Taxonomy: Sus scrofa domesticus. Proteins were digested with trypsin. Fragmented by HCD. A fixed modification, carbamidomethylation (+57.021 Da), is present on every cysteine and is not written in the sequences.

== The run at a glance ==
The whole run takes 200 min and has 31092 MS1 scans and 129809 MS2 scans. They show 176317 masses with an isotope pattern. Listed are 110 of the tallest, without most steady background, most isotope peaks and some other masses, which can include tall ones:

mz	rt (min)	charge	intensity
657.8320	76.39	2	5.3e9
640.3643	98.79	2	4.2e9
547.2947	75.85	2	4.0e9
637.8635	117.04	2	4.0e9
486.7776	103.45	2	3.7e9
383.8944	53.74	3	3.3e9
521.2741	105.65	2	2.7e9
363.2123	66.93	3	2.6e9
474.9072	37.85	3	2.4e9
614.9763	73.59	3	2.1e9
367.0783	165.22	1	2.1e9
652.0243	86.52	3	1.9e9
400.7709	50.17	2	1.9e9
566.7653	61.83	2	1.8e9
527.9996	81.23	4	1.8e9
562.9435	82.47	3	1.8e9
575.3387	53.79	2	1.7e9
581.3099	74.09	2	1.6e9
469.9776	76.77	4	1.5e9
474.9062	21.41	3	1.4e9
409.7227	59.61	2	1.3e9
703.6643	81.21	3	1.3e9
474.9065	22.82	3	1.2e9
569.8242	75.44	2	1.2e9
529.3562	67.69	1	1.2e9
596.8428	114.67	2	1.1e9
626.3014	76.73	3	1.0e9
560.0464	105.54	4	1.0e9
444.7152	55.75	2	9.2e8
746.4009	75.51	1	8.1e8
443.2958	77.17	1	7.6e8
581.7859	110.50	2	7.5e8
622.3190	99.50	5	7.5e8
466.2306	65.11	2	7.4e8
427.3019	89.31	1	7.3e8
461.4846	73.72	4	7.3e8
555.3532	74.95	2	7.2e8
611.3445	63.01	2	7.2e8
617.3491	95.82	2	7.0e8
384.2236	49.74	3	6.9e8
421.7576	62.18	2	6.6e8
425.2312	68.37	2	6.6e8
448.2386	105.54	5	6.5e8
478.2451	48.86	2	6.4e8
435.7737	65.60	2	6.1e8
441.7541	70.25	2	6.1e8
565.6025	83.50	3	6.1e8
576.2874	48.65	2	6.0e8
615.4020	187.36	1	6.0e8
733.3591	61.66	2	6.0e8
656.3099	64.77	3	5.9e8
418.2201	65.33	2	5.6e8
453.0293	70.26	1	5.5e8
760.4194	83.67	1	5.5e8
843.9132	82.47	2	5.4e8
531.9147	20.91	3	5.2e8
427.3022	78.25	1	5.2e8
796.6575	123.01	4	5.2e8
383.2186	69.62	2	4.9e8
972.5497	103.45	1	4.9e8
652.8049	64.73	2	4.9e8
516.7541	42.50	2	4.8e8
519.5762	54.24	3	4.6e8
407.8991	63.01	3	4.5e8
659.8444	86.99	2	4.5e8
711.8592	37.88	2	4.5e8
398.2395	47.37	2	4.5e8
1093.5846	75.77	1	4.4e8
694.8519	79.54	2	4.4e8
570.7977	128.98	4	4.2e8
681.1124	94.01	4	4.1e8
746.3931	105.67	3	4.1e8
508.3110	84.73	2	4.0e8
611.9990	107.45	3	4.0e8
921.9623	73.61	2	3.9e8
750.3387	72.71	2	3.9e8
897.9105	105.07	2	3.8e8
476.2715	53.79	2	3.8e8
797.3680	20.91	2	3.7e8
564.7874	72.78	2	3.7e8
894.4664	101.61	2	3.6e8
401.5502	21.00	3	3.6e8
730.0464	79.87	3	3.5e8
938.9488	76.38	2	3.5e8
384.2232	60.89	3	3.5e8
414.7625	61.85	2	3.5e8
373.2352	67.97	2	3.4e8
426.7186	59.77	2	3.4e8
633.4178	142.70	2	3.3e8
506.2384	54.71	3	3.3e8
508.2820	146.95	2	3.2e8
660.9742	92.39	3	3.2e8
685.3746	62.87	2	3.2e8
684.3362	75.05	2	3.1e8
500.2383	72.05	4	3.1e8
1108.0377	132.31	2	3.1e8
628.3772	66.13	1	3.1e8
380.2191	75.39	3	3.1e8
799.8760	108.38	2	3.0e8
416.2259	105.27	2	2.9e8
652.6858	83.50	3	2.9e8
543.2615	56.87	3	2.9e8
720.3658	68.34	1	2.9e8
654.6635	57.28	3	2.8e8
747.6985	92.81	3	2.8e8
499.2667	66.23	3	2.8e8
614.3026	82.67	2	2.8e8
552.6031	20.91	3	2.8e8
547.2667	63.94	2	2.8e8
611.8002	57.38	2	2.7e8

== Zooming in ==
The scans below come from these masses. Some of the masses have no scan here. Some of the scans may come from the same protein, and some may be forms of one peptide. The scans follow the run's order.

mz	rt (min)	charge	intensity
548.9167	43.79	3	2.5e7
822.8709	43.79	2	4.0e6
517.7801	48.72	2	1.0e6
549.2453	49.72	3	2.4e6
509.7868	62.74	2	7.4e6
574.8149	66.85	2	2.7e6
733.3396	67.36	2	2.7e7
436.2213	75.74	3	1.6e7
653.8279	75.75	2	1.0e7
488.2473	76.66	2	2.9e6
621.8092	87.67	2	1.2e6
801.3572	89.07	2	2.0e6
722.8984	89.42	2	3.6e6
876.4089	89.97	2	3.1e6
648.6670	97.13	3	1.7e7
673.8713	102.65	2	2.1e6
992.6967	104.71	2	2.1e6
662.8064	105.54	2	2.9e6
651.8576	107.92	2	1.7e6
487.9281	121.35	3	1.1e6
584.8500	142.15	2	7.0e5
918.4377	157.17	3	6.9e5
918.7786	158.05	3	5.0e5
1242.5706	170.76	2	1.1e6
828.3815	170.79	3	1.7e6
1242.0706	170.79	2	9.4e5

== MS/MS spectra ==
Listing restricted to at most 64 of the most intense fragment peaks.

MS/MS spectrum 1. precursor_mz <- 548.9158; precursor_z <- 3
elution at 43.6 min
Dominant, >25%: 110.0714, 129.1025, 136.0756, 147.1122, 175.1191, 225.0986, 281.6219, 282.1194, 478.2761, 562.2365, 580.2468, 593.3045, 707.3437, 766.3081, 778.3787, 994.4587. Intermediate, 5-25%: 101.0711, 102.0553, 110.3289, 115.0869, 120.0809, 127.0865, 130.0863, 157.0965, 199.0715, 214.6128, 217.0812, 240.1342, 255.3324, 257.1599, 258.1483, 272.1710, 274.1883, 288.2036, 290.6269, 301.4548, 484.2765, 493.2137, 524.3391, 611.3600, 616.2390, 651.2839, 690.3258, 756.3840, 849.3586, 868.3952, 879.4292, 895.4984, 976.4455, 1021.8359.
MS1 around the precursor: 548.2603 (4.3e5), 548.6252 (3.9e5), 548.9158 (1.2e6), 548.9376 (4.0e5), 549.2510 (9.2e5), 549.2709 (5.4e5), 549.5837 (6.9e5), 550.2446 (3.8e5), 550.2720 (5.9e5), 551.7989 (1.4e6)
Best match: HSGPNSADTANDGFVR (confident, 99%)
From: Heterogeneous nuclear ribonucleoprotein F (HNRNPF, A0A4X1U2Y8)
Ions assigned: 110.0714 [immonium H], 120.0809 [immonium F], 175.1191 [y1], 199.0715 [int(DT-H2O)], 217.0812 [int(DT)], 225.0986 [b2], 257.1599 [y2-NH3], 274.1883 [y2], 281.6219 [b6-H2O 2+], 282.1194 [b3], 290.6269 [b6 2+], 478.2761 [y4], 493.2137 [b5], 562.2365 [b6-H2O], 580.2468 [b6], 593.3045 [y5], 651.2839 [b7], 690.3258 [y6-NH3], 707.3437 [y6], 766.3081 [b8], 778.3787 [y7], 849.3586 [b9-H2O], 879.4292 [y8], 976.4455 [y9-H2O], 994.4587 [y9]

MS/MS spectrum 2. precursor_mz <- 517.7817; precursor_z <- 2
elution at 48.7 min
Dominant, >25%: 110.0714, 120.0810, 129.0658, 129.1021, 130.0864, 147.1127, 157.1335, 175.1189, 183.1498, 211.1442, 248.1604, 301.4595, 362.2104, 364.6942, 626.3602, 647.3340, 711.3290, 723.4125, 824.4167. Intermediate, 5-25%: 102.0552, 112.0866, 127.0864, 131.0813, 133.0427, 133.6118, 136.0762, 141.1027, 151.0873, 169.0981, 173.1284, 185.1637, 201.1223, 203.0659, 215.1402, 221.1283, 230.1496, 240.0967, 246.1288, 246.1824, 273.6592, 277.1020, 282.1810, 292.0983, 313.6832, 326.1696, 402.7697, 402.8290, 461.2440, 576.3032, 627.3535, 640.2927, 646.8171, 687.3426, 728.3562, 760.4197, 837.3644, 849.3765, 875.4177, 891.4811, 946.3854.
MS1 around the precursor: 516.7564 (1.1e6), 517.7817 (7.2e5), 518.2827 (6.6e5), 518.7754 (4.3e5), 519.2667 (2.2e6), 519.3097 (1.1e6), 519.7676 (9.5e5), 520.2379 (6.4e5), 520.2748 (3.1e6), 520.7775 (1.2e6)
Best match: LPLAGSTM[+15.9949]TK (confident, 99%)
From: Nidogen-1 (A0A4X1UL11)
Ions assigned: 129.1021 [y1-H2O], 130.0864 [y1-NH3], 147.1127 [y1], 183.1498 [a2], 211.1442 [b2], 230.1496 [y2-H2O], 248.1604 [y2], 282.1810 [int(PLA)], 461.2440 [y9 2+], 640.2927 [y6], 647.3340 [y7-CH4SO], 711.3290 [y7], 760.4197 [y8-CH4SO], 824.4167 [y8]

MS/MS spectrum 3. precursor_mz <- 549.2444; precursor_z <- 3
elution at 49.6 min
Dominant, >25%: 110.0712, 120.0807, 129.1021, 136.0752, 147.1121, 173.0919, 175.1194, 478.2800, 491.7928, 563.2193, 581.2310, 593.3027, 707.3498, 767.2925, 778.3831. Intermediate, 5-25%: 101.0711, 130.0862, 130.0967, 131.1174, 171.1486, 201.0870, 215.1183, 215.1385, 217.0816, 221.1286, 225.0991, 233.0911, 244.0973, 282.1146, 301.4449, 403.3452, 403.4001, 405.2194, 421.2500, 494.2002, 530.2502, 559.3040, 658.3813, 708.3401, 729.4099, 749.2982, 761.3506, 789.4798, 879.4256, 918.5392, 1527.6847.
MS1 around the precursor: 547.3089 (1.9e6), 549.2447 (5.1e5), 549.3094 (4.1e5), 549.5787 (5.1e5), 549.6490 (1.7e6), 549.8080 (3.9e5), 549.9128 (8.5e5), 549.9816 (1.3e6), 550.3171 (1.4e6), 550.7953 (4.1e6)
Against scan 1, the neutral mass is about 0.99 Da heavier. Shared peaks include that scan's b2, b3, y1, y4, y5, y6, y7 and y8. Shifted by that mass: that scan's b5 to 494.2002, b6 to 581.2310, b8 to 767.2925.
Best match: HSGPN[+0.9840]SADTANDGFVR (fairly confident, 95%)
From: Heterogeneous nuclear ribonucleoprotein F (HNRNPF, A0A4X1U2Y8)
Ions assigned: 110.0712 [immonium H], 120.0807 [immonium F], 173.0919 [int(TA)], 175.1194 [y1], 217.0816 [int(DT)], 225.0991 [b2], 282.1146 [b3], 421.2500 [y3], 478.2800 [y4], 494.2002 [b5], 563.2193 [b6-H2O], 581.2310 [b6], 593.3027 [y5], 707.3498 [y6], 749.2982 [b8-H2O], 761.3506 [y7-NH3], 767.2925 [b8], 778.3831 [y7], 879.4256 [y8]

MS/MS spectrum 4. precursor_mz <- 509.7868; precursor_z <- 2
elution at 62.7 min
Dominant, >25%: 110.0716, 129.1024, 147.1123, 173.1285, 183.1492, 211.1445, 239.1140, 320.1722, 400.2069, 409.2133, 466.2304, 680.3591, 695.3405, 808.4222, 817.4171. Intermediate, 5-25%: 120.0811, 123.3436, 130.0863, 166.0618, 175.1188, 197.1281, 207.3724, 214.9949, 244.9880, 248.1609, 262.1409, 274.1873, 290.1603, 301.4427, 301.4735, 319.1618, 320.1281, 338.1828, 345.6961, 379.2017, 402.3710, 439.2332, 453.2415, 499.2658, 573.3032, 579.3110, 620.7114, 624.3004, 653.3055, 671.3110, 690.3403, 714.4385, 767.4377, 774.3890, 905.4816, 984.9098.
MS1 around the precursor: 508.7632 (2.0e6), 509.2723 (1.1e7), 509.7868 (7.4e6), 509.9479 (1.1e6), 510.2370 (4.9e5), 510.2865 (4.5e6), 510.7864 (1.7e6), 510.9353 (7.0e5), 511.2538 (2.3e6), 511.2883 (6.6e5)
Compared with scan 2, the neutral mass is about 15.99 Da lighter. The peaks in common include scan 2's b2, y1 and y2. Moved by the same mass, divided by the ion's charge: scan 2's y6 to 624.3004, y7 to 695.3405, y8 to 808.4222, y9 2+ to 453.2415.
Best match: LPLAGSTMTK (fairly confident, 90%)
From: Nidogen-1 (A0A4X1UL11)
Ions assigned: 129.1024 [y1-H2O], 130.0863 [y1-NH3], 147.1123 [y1], 183.1492 [a2], 211.1445 [b2], 248.1609 [y2], 320.1281 [int(STM)], 379.2017 [y3], 453.2415 [y9 2+], 624.3004 [y6], 695.3405 [y7], 808.4222 [y8], 905.4816 [y9]

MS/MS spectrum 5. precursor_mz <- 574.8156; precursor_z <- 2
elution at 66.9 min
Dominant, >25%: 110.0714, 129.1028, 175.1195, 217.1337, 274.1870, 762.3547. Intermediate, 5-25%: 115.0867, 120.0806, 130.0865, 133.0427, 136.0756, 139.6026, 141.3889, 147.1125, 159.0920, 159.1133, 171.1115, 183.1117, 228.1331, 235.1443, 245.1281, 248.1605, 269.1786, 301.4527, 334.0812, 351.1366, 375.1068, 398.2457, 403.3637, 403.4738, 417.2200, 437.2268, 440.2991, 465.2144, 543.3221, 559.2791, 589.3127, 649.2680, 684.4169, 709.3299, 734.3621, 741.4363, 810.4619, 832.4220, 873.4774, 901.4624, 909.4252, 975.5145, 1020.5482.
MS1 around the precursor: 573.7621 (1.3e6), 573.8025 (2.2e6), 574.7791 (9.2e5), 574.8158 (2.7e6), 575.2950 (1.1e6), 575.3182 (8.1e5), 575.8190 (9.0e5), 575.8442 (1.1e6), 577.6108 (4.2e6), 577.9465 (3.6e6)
Best match: LRGLPFGCTK (confident, 99%)
From: Heterogeneous nuclear ribonucleoprotein F (HNRNPF, A0A4X1U2Y8)
Ions assigned: 120.0806 [immonium F], 129.1028 [y1-H2O], 130.0865 [y1-NH3], 133.0427 [immonium C(cam)], 147.1125 [y1], 248.1605 [y2], 269.1786 [b5 2+], 440.2991 [b4], 465.2144 [y4], 684.4169 [b6], 709.3299 [y6], 741.4363 [b7], 873.4774 [a8], 901.4624 [b8]

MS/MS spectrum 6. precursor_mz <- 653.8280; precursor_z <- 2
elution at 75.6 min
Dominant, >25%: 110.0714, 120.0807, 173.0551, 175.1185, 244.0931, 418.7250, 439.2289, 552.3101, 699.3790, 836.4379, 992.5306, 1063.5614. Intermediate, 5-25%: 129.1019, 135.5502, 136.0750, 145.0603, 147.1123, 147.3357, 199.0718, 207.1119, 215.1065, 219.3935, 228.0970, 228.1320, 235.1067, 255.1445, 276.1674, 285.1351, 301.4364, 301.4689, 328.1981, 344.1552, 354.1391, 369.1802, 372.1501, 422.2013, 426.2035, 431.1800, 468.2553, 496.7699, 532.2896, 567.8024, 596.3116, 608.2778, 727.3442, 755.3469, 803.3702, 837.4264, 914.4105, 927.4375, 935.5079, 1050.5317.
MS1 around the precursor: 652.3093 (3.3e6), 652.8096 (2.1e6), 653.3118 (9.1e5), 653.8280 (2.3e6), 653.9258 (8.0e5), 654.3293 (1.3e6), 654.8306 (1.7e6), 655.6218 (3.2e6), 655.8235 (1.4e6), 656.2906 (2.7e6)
Best match: DGAAGVHFIYTR (confident, 99%)
From: Heterogeneous nuclear ribonucleoprotein F (HNRNPF, A0A4X1U2Y8)
Ions assigned: 110.0714 [immonium H], 120.0807 [immonium F], 136.0750 [immonium Y], 145.0603 [a2], 173.0551 [b2], 175.1185 [y1], 228.1320 [int(AGV)], 244.0931 [b3], 276.1674 [y2], 285.1351 [int(HF)], 344.1552 [a5], 354.1391 [b5-H2O], 372.1501 [b5], 418.7250 [y6 2+], 422.2013 [y3-NH3], 439.2289 [y3], 468.2553 [y7 2+], 496.7699 [y8 2+], 532.2896 [y9 2+], 552.3101 [y4], 567.8024 [y10 2+], 596.3116 [y11 2+], 608.2778 [b7], 699.3790 [y5], 755.3469 [b8], 836.4379 [y6], 935.5079 [y7], 992.5306 [y8], 1063.5614 [y9]

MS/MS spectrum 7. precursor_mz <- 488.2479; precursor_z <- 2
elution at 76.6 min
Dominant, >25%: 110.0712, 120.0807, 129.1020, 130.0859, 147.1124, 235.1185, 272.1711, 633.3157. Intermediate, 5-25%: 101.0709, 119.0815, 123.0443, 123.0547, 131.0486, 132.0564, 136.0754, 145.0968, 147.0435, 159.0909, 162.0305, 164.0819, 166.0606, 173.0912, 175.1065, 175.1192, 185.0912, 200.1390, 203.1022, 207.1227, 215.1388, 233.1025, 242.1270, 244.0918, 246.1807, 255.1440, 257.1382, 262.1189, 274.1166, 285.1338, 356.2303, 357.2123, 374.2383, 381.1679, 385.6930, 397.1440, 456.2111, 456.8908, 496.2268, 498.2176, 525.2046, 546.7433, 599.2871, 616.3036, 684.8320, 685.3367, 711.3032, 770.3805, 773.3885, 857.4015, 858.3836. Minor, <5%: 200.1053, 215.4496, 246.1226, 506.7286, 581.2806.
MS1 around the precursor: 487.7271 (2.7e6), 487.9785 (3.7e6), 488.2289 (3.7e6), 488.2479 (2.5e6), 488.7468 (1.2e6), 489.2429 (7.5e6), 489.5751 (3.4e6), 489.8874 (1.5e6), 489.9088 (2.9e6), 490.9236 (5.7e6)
Best match: no peptide assigned

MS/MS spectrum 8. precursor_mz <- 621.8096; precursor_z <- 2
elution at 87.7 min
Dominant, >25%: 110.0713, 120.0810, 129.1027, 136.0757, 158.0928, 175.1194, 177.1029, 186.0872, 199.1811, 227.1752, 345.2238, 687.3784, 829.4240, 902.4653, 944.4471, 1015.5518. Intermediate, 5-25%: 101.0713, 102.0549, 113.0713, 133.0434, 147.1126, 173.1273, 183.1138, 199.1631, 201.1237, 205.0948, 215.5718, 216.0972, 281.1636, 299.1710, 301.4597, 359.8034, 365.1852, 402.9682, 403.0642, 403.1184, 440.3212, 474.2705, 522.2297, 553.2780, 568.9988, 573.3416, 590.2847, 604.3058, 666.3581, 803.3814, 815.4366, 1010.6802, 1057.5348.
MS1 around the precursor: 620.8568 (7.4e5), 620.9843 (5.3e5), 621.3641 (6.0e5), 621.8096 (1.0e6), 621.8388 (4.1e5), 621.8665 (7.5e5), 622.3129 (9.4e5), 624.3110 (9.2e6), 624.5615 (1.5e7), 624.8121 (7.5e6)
Best match: NAIDYIYNTR (confident, 99%)
From: Adhesion G protein-coupled receptor L2 (ADGRL2, A0A8D0VUI7)
Ions assigned: 136.0757 [immonium Y], 158.0928 [a2], 175.1194 [y1], 186.0872 [b2], 281.1636 [b3-H2O], 299.1710 [b3], 553.2780 [y4], 666.3581 [y5], 829.4240 [y6], 944.4471 [y7], 1057.5348 [y8]

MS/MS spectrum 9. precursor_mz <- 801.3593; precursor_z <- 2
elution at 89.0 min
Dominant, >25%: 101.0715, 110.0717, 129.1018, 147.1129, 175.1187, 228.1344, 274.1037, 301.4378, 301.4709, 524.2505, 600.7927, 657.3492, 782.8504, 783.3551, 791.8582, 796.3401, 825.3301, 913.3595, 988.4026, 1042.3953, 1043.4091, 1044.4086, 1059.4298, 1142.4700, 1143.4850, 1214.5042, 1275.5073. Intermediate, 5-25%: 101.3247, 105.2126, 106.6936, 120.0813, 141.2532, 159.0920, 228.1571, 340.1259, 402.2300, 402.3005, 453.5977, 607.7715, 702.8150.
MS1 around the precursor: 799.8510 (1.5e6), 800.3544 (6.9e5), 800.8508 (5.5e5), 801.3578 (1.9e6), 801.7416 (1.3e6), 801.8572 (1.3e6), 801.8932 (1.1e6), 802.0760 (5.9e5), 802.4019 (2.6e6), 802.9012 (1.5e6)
Best match: GGLVSEAYGEDDFSR (confident, 99%)
From: SAP30 binding protein (SAP30BP, A0A8D0U4B6)
Ions assigned: 120.0813 [immonium F], 175.1187 [y1], 228.1344 [b3], 524.2505 [y4], 825.3301 [y7], 988.4026 [y8], 1042.3953 [y9-NH3], 1059.4298 [y9], 1275.5073 [y11]

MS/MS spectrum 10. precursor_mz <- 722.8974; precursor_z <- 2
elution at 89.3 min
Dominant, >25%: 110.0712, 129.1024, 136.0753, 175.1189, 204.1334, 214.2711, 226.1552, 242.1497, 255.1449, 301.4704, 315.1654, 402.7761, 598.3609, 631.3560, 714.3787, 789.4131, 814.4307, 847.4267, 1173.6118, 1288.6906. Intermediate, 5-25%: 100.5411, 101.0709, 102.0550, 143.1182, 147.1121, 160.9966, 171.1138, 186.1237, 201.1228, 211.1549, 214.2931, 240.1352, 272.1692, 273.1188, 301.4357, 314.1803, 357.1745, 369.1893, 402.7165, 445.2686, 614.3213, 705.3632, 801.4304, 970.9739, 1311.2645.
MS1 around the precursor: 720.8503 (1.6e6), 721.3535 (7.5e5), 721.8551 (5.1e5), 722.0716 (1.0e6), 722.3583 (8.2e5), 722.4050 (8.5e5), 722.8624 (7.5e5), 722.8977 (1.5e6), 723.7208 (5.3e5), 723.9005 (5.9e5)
Best match: RVLFDTDLVNPR (fairly confident, 90%)
From: Nidogen-1 (A0A4X1UL11)
Ions assigned: 175.1189 [y1], 255.1449 [y2-NH3], 272.1692 [y2], 369.1893 [y3-NH3], 598.3609 [y5], 614.3213 [b5-NH3], 631.3560 [b5], 714.3787 [parent-NH3 2+], 814.4307 [y7], 847.4267 [b7], 1173.6118 [b10], 1288.6906 [y11]

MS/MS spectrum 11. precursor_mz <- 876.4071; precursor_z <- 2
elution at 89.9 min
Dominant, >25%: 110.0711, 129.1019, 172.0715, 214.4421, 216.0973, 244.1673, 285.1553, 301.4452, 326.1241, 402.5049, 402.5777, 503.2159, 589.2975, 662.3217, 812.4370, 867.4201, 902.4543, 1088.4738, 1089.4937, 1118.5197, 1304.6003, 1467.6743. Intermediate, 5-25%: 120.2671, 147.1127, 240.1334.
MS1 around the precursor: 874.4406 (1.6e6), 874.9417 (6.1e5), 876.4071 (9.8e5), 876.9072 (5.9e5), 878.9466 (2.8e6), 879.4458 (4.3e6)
Best match: GNLYWTDWNRDSPK (confident, 99%)
From: Nidogen-1 (A0A4X1UL11)
Ions assigned: 129.1019 [y1-H2O], 147.1127 [y1], 172.0715 [b2], 244.1673 [y2], 285.1553 [b3], 902.4543 [y7], 1118.5197 [y9], 1304.6003 [y10], 1467.6743 [y11]

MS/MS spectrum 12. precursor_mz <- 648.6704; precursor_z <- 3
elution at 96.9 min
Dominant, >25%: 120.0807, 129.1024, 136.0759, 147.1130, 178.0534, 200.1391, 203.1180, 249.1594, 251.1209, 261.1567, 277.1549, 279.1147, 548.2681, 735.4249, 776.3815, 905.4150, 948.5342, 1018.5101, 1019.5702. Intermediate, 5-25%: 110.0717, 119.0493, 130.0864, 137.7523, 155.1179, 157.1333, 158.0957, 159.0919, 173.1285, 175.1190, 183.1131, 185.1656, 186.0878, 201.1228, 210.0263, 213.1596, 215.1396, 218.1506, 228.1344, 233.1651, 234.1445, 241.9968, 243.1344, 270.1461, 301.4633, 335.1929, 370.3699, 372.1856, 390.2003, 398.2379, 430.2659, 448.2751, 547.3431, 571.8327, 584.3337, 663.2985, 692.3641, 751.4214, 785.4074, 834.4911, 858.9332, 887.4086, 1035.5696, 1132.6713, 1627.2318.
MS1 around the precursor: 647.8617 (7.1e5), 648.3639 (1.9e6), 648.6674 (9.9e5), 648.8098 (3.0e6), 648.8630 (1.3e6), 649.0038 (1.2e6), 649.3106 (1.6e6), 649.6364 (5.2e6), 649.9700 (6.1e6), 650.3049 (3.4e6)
Best match: NIFWTDSHLDRIEVAK (fairly confident, 90%)
From: Nidogen-1 (A0A4X1UL11)
Ions assigned: 110.0717 [immonium H], 120.0807 [immonium F], 129.1024 [y1-H2O], 130.0864 [y1-NH3], 147.1130 [y1], 159.0919 [immonium W], 200.1391 [a2], 201.1228 [y2-NH3], 218.1506 [y2], 228.1344 [b2], 584.3337 [y10 2+], 692.3641 [y12 2+], 785.4074 [y13 2+], 858.9332 [y14 2+]
Probably mixed in: FMIELDGTENK [z=2] - 261.1567 [y2], 279.1147 [b2], 390.2003 [y3], 548.2681 [y5], 663.2985 [y6], 776.3815 [y7], 1018.5101 [y9]

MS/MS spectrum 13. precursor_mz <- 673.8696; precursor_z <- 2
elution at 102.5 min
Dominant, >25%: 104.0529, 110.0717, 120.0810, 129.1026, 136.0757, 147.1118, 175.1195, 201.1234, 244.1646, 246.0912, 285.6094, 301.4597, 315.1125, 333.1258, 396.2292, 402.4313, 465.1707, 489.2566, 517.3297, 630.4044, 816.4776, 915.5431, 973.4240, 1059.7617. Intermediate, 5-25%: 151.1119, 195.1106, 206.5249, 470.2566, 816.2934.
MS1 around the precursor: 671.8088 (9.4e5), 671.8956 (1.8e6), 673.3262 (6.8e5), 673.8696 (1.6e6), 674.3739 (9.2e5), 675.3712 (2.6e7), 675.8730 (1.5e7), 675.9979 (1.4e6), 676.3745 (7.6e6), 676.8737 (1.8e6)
Best match: MNSVVAIDLAVSK (confident, 99%)
From: Nidogen-1 (A0A4X1UL11)
Ions assigned: 104.0529 [immonium M], 129.1026 [y1-H2O], 147.1118 [y1], 246.0912 [b2], 315.1125 [b3-H2O], 333.1258 [b3], 517.3297 [y5], 816.4776 [y8], 915.5431 [y9]

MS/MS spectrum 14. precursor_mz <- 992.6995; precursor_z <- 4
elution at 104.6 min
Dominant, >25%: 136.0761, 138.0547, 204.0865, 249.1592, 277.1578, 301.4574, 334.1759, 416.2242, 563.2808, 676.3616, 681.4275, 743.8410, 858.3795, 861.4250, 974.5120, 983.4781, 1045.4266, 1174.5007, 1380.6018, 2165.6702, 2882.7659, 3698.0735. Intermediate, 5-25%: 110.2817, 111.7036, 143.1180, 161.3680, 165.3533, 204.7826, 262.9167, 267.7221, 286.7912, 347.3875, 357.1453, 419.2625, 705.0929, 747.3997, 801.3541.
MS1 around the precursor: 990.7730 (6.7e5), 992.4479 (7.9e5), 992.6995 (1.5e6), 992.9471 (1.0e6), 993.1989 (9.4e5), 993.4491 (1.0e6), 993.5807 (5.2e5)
Best match: LYGITTALSQCPEGHNYCSVNN[+0.9840]GGCTHLCLATPGSR with an M+1 precursor (fairly confident, 85%); alternatively something unlisted (doubtful, 15%)
From: Nidogen-1 (A0A4X1UL11)
Ions assigned: 136.0761 [immonium Y], 249.1592 [a2], 277.1578 [b2], 334.1759 [b3], 416.2242 [y4], 743.8410 [y14 2+], 801.3541 [y15 2+], 858.3795 [y16 2+], 861.4250 [y8], 974.5120 [y9], 1045.4266 [y28 3+]

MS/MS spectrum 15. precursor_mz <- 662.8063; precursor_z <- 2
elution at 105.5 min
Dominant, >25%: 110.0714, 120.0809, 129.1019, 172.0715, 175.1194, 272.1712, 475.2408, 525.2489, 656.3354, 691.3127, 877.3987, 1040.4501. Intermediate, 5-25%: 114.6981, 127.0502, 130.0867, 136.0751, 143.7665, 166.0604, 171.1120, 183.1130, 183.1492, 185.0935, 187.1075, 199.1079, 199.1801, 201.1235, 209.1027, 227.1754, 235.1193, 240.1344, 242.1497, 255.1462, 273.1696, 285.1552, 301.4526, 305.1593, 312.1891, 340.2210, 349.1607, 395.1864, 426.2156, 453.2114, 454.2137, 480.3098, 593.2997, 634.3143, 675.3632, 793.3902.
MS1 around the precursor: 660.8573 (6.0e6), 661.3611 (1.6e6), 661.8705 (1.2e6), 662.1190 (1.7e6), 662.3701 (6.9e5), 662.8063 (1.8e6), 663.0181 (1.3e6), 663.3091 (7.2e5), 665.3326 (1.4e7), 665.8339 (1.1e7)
Compared with scan 11, the neutral mass is about 427.20 Da lighter. The peaks in common include scan 11's b2 and b3. Shifted by that mass: scan 11's y7 to 475.2408 (y3 here), y9 to 691.3127 (y5 here), y10 to 877.3987 (y6 here), y11 to 1040.4501 (y7 here).
Best match: GNLYWTDWNR (confident, 99%)
From: Nidogen-1 (A0A4X1UL11)
Ions assigned: 136.0751 [immonium Y], 172.0715 [b2], 175.1194 [y1], 285.1552 [b3], 475.2408 [y3], 691.3127 [y5], 877.3987 [y6], 1040.4501 [y7]

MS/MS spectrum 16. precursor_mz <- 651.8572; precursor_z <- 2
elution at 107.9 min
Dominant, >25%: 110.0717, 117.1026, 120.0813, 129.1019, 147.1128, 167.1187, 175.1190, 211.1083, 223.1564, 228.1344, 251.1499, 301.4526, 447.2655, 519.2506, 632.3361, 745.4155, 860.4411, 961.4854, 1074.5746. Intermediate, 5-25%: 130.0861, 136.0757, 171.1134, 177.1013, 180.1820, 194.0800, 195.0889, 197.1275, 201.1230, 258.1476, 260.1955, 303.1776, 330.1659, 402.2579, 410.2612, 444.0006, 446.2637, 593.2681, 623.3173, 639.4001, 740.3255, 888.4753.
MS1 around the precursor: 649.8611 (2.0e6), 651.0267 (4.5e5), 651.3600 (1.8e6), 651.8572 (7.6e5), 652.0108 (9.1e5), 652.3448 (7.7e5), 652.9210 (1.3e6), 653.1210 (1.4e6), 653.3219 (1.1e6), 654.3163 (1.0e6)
Best match: VQLTDLLSEQR with an M+1 precursor (confident, 99%)
From: Rab GTPase-binding effector protein 2 (RABEP2, A0A8D1NHZ1)
Ions assigned: 175.1190 [y1], 201.1230 [int(LS)], 211.1083 [b2-NH3], 228.1344 [b2], 303.1776 [y2], 330.1659 [int(LTD)], 519.2506 [y4], 632.3361 [y5], 745.4155 [y6], 860.4411 [y7], 961.4854 [y8], 1074.5746 [y9]

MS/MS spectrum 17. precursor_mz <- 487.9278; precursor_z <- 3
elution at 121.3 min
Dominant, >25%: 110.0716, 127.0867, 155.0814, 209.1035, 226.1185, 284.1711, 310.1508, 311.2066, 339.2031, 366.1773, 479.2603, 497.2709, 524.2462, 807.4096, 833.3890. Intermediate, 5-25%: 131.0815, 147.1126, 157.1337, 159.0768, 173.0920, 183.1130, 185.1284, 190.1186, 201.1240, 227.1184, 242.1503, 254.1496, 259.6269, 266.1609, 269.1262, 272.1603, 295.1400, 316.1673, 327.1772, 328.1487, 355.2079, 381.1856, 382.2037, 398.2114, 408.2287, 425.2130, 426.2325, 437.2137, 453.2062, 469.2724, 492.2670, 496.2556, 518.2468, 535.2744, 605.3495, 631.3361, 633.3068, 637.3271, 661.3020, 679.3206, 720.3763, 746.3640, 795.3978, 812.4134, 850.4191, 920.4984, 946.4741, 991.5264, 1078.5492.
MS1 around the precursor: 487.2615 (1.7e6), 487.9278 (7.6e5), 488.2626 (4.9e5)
Best match: LQPSQLSGNLYNK (fairly confident, 90%)
From: Sacsin (SACS, A0A8D1MUA7)
Ions assigned: 131.0815 [y2 2+], 147.1126 [y1], 242.1503 [b2], 311.2066 [a3], 339.2031 [b3], 408.2287 [b4-H2O], 426.2325 [b4], 795.3978 [y7]

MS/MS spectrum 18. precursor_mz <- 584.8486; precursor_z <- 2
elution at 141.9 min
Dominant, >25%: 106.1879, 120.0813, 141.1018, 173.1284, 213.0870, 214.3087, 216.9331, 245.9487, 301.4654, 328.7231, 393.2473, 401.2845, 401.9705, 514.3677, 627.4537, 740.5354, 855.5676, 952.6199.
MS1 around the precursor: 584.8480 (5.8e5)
Best match: ESPDLLLLLR (confident, 99%)
From: Negative elongation factor complex member B (NELFB, A0A287BM68)
Ions assigned: 401.2845 [y3], 514.3677 [y4], 627.4537 [y5], 740.5354 [y6], 855.5676 [y7], 952.6199 [y8]

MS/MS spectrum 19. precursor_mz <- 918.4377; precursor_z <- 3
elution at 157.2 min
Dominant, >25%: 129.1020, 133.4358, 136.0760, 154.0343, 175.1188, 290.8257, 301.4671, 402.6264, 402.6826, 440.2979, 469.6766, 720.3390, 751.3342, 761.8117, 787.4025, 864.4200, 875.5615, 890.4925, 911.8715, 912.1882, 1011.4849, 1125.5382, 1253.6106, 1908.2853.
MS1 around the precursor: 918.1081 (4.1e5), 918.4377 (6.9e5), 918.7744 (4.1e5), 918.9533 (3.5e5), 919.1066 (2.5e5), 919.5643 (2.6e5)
Best match: LRGLPWSCSVEDVQNFLSDCTIR with an M+1 precursor (tentative, 60%); alternatively LRGLPWSCSVEDVQ[+0.9840]NFLSDCTIR (doubtful, 25%); alternatively something unlisted (doubtful, 15%)
The extra dalton could be deamidation or an isotope peak.
From: Heterogeneous nuclear ribonucleoprotein F (HNRNPF, A0A4X1U2Y8)
Ions assigned under the best match: 175.1188 [y1], 440.2979 [b4], 751.3342 [y6], 864.4200 [y7], 1011.4849 [y8], 1125.5382 [y9], 1253.6106 [y10]

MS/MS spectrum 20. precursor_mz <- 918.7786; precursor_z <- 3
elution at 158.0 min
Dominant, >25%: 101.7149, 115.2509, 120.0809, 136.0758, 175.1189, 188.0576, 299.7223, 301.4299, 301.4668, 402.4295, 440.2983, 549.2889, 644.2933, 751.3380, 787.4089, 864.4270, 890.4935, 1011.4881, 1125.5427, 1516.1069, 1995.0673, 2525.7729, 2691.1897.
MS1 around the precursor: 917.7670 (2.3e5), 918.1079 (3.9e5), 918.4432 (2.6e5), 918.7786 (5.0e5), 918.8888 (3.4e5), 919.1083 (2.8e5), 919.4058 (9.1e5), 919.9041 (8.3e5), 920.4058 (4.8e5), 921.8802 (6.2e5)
Best match: LRGLPWSCSVEDVQNFLSDCTIR with an M+2 precursor (fairly confident, 90%)
From: Heterogeneous nuclear ribonucleoprotein F (HNRNPF, A0A4X1U2Y8)
Ions assigned: 120.0809 [immonium F], 175.1189 [y1], 440.2983 [b4], 549.2889 [y4], 751.3380 [y6], 864.4270 [y7], 1011.4881 [y8], 1125.5427 [y9]

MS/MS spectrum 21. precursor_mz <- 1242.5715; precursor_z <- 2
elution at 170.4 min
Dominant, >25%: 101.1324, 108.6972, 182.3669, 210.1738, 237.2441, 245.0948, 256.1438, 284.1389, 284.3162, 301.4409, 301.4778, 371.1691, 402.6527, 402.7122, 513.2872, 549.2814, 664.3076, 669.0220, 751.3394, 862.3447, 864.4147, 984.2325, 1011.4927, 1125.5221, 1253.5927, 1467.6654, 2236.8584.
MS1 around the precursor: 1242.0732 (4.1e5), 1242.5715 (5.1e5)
Best match: GLPWSCSVEDVQNFLSDCTIR with an M+1 precursor (fairly confident, 90%)
From: Heterogeneous nuclear ribonucleoprotein F (HNRNPF, A0A4X1U2Y8)
Ions assigned: 371.1691 [int(PWS)], 549.2814 [y4], 664.3076 [y5], 751.3394 [y6], 1011.4927 [y8], 1253.5927 [y10]

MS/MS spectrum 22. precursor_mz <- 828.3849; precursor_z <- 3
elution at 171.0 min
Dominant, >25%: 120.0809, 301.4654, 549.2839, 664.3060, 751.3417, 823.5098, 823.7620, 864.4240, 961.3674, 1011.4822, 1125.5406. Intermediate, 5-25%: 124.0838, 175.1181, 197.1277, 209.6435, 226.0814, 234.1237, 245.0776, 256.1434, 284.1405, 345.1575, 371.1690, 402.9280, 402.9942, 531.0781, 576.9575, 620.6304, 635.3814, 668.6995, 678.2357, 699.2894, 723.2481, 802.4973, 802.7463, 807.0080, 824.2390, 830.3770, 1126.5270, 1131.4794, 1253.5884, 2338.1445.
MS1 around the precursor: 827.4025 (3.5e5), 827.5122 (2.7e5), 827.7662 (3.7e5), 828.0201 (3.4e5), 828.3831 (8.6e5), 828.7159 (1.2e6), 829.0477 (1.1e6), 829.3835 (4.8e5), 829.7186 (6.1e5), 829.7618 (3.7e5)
Best match: GLPWSCSVEDVQNFLSDCTIR (fairly confident, 90%)
From: Heterogeneous nuclear ribonucleoprotein F (HNRNPF, A0A4X1U2Y8)
Ions assigned: 120.0809 [immonium F], 175.1181 [y1], 245.0776 [int(ED)], 256.1434 [int(PW-CO)], 284.1405 [int(PW)], 371.1690 [int(PWS)], 549.2839 [y4], 664.3060 [y5], 751.3417 [y6], 864.4240 [y7], 1011.4822 [y8], 1125.5406 [y9], 1131.4794 [b10], 1253.5884 [y10]

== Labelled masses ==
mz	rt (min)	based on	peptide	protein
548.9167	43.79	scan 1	HSGPNSADTANDGFVR	HNRNPF
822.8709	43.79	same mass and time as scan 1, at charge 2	HSGPNSADTANDGFVR	HNRNPF
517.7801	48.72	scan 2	LPLAGSTM[+15.9949]TK	Nidogen-1 (A0A4X1UL11)
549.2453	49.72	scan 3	HSGPN[+0.9840]SADTANDGFVR	HNRNPF
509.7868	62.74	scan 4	LPLAGSTMTK	Nidogen-1 (A0A4X1UL11)
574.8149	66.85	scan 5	LRGLPFGCTK	HNRNPF
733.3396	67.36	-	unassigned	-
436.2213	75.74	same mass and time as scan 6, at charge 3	DGAAGVHFIYTR	HNRNPF
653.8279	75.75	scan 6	DGAAGVHFIYTR	HNRNPF
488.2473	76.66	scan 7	unassigned	-
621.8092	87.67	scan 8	NAIDYIYNTR	ADGRL2
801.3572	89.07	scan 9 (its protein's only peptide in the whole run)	GGLVSEAYGEDDFSR	SAP30BP (rests on one peptide)
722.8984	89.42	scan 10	RVLFDTDLVNPR	Nidogen-1 (A0A4X1UL11)
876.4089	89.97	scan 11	GNLYWTDWNRDSPK	Nidogen-1 (A0A4X1UL11)
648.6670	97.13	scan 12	NIFWTDSHLDRIEVAK	Nidogen-1 (A0A4X1UL11)
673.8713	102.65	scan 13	MNSVVAIDLAVSK	Nidogen-1 (A0A4X1UL11)
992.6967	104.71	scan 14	LYGITTALSQCPEGHNYCSVNN[+0.9840]GGCTHLCLATPGSR with an M+1 precursor	Nidogen-1 (A0A4X1UL11)
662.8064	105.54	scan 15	GNLYWTDWNR	Nidogen-1 (A0A4X1UL11)
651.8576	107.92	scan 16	VQLTDLLSEQR with an M+1 precursor	RABEP2
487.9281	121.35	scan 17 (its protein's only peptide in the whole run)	LQPSQLSGNLYNK	SACS (rests on one peptide)
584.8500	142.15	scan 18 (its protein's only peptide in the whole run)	ESPDLLLLLR	NELFB (rests on one peptide)
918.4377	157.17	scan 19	LRGLPWSCSVEDVQNFLSDCTIR with an M+1 precursor (uncertain)	HNRNPF
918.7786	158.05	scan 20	LRGLPWSCSVEDVQNFLSDCTIR with an M+2 precursor	HNRNPF
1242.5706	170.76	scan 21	GLPWSCSVEDVQNFLSDCTIR with an M+1 precursor	HNRNPF
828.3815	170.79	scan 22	GLPWSCSVEDVQNFLSDCTIR	HNRNPF
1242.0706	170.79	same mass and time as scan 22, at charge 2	GLPWSCSVEDVQNFLSDCTIR	HNRNPF

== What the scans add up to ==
- Scans 1, 3, 5, 6, 19, 20, 21 and 22: 5 peptides of Heterogeneous nuclear ribonucleoprotein F (HNRNPF, A0A4X1U2Y8). These scans cover residues 15-49 and 99-124 of its 444 residues.
- Scans 2, 4, 10, 11, 12, 13, 14 and 15: 7 peptides of Nidogen-1 (A0A4X1UL11). These scans cover residues 951-960, 1028-1043, 1050-1061, 1070-1083, 1164-1176 and 1189-1224 of its 1241 residues.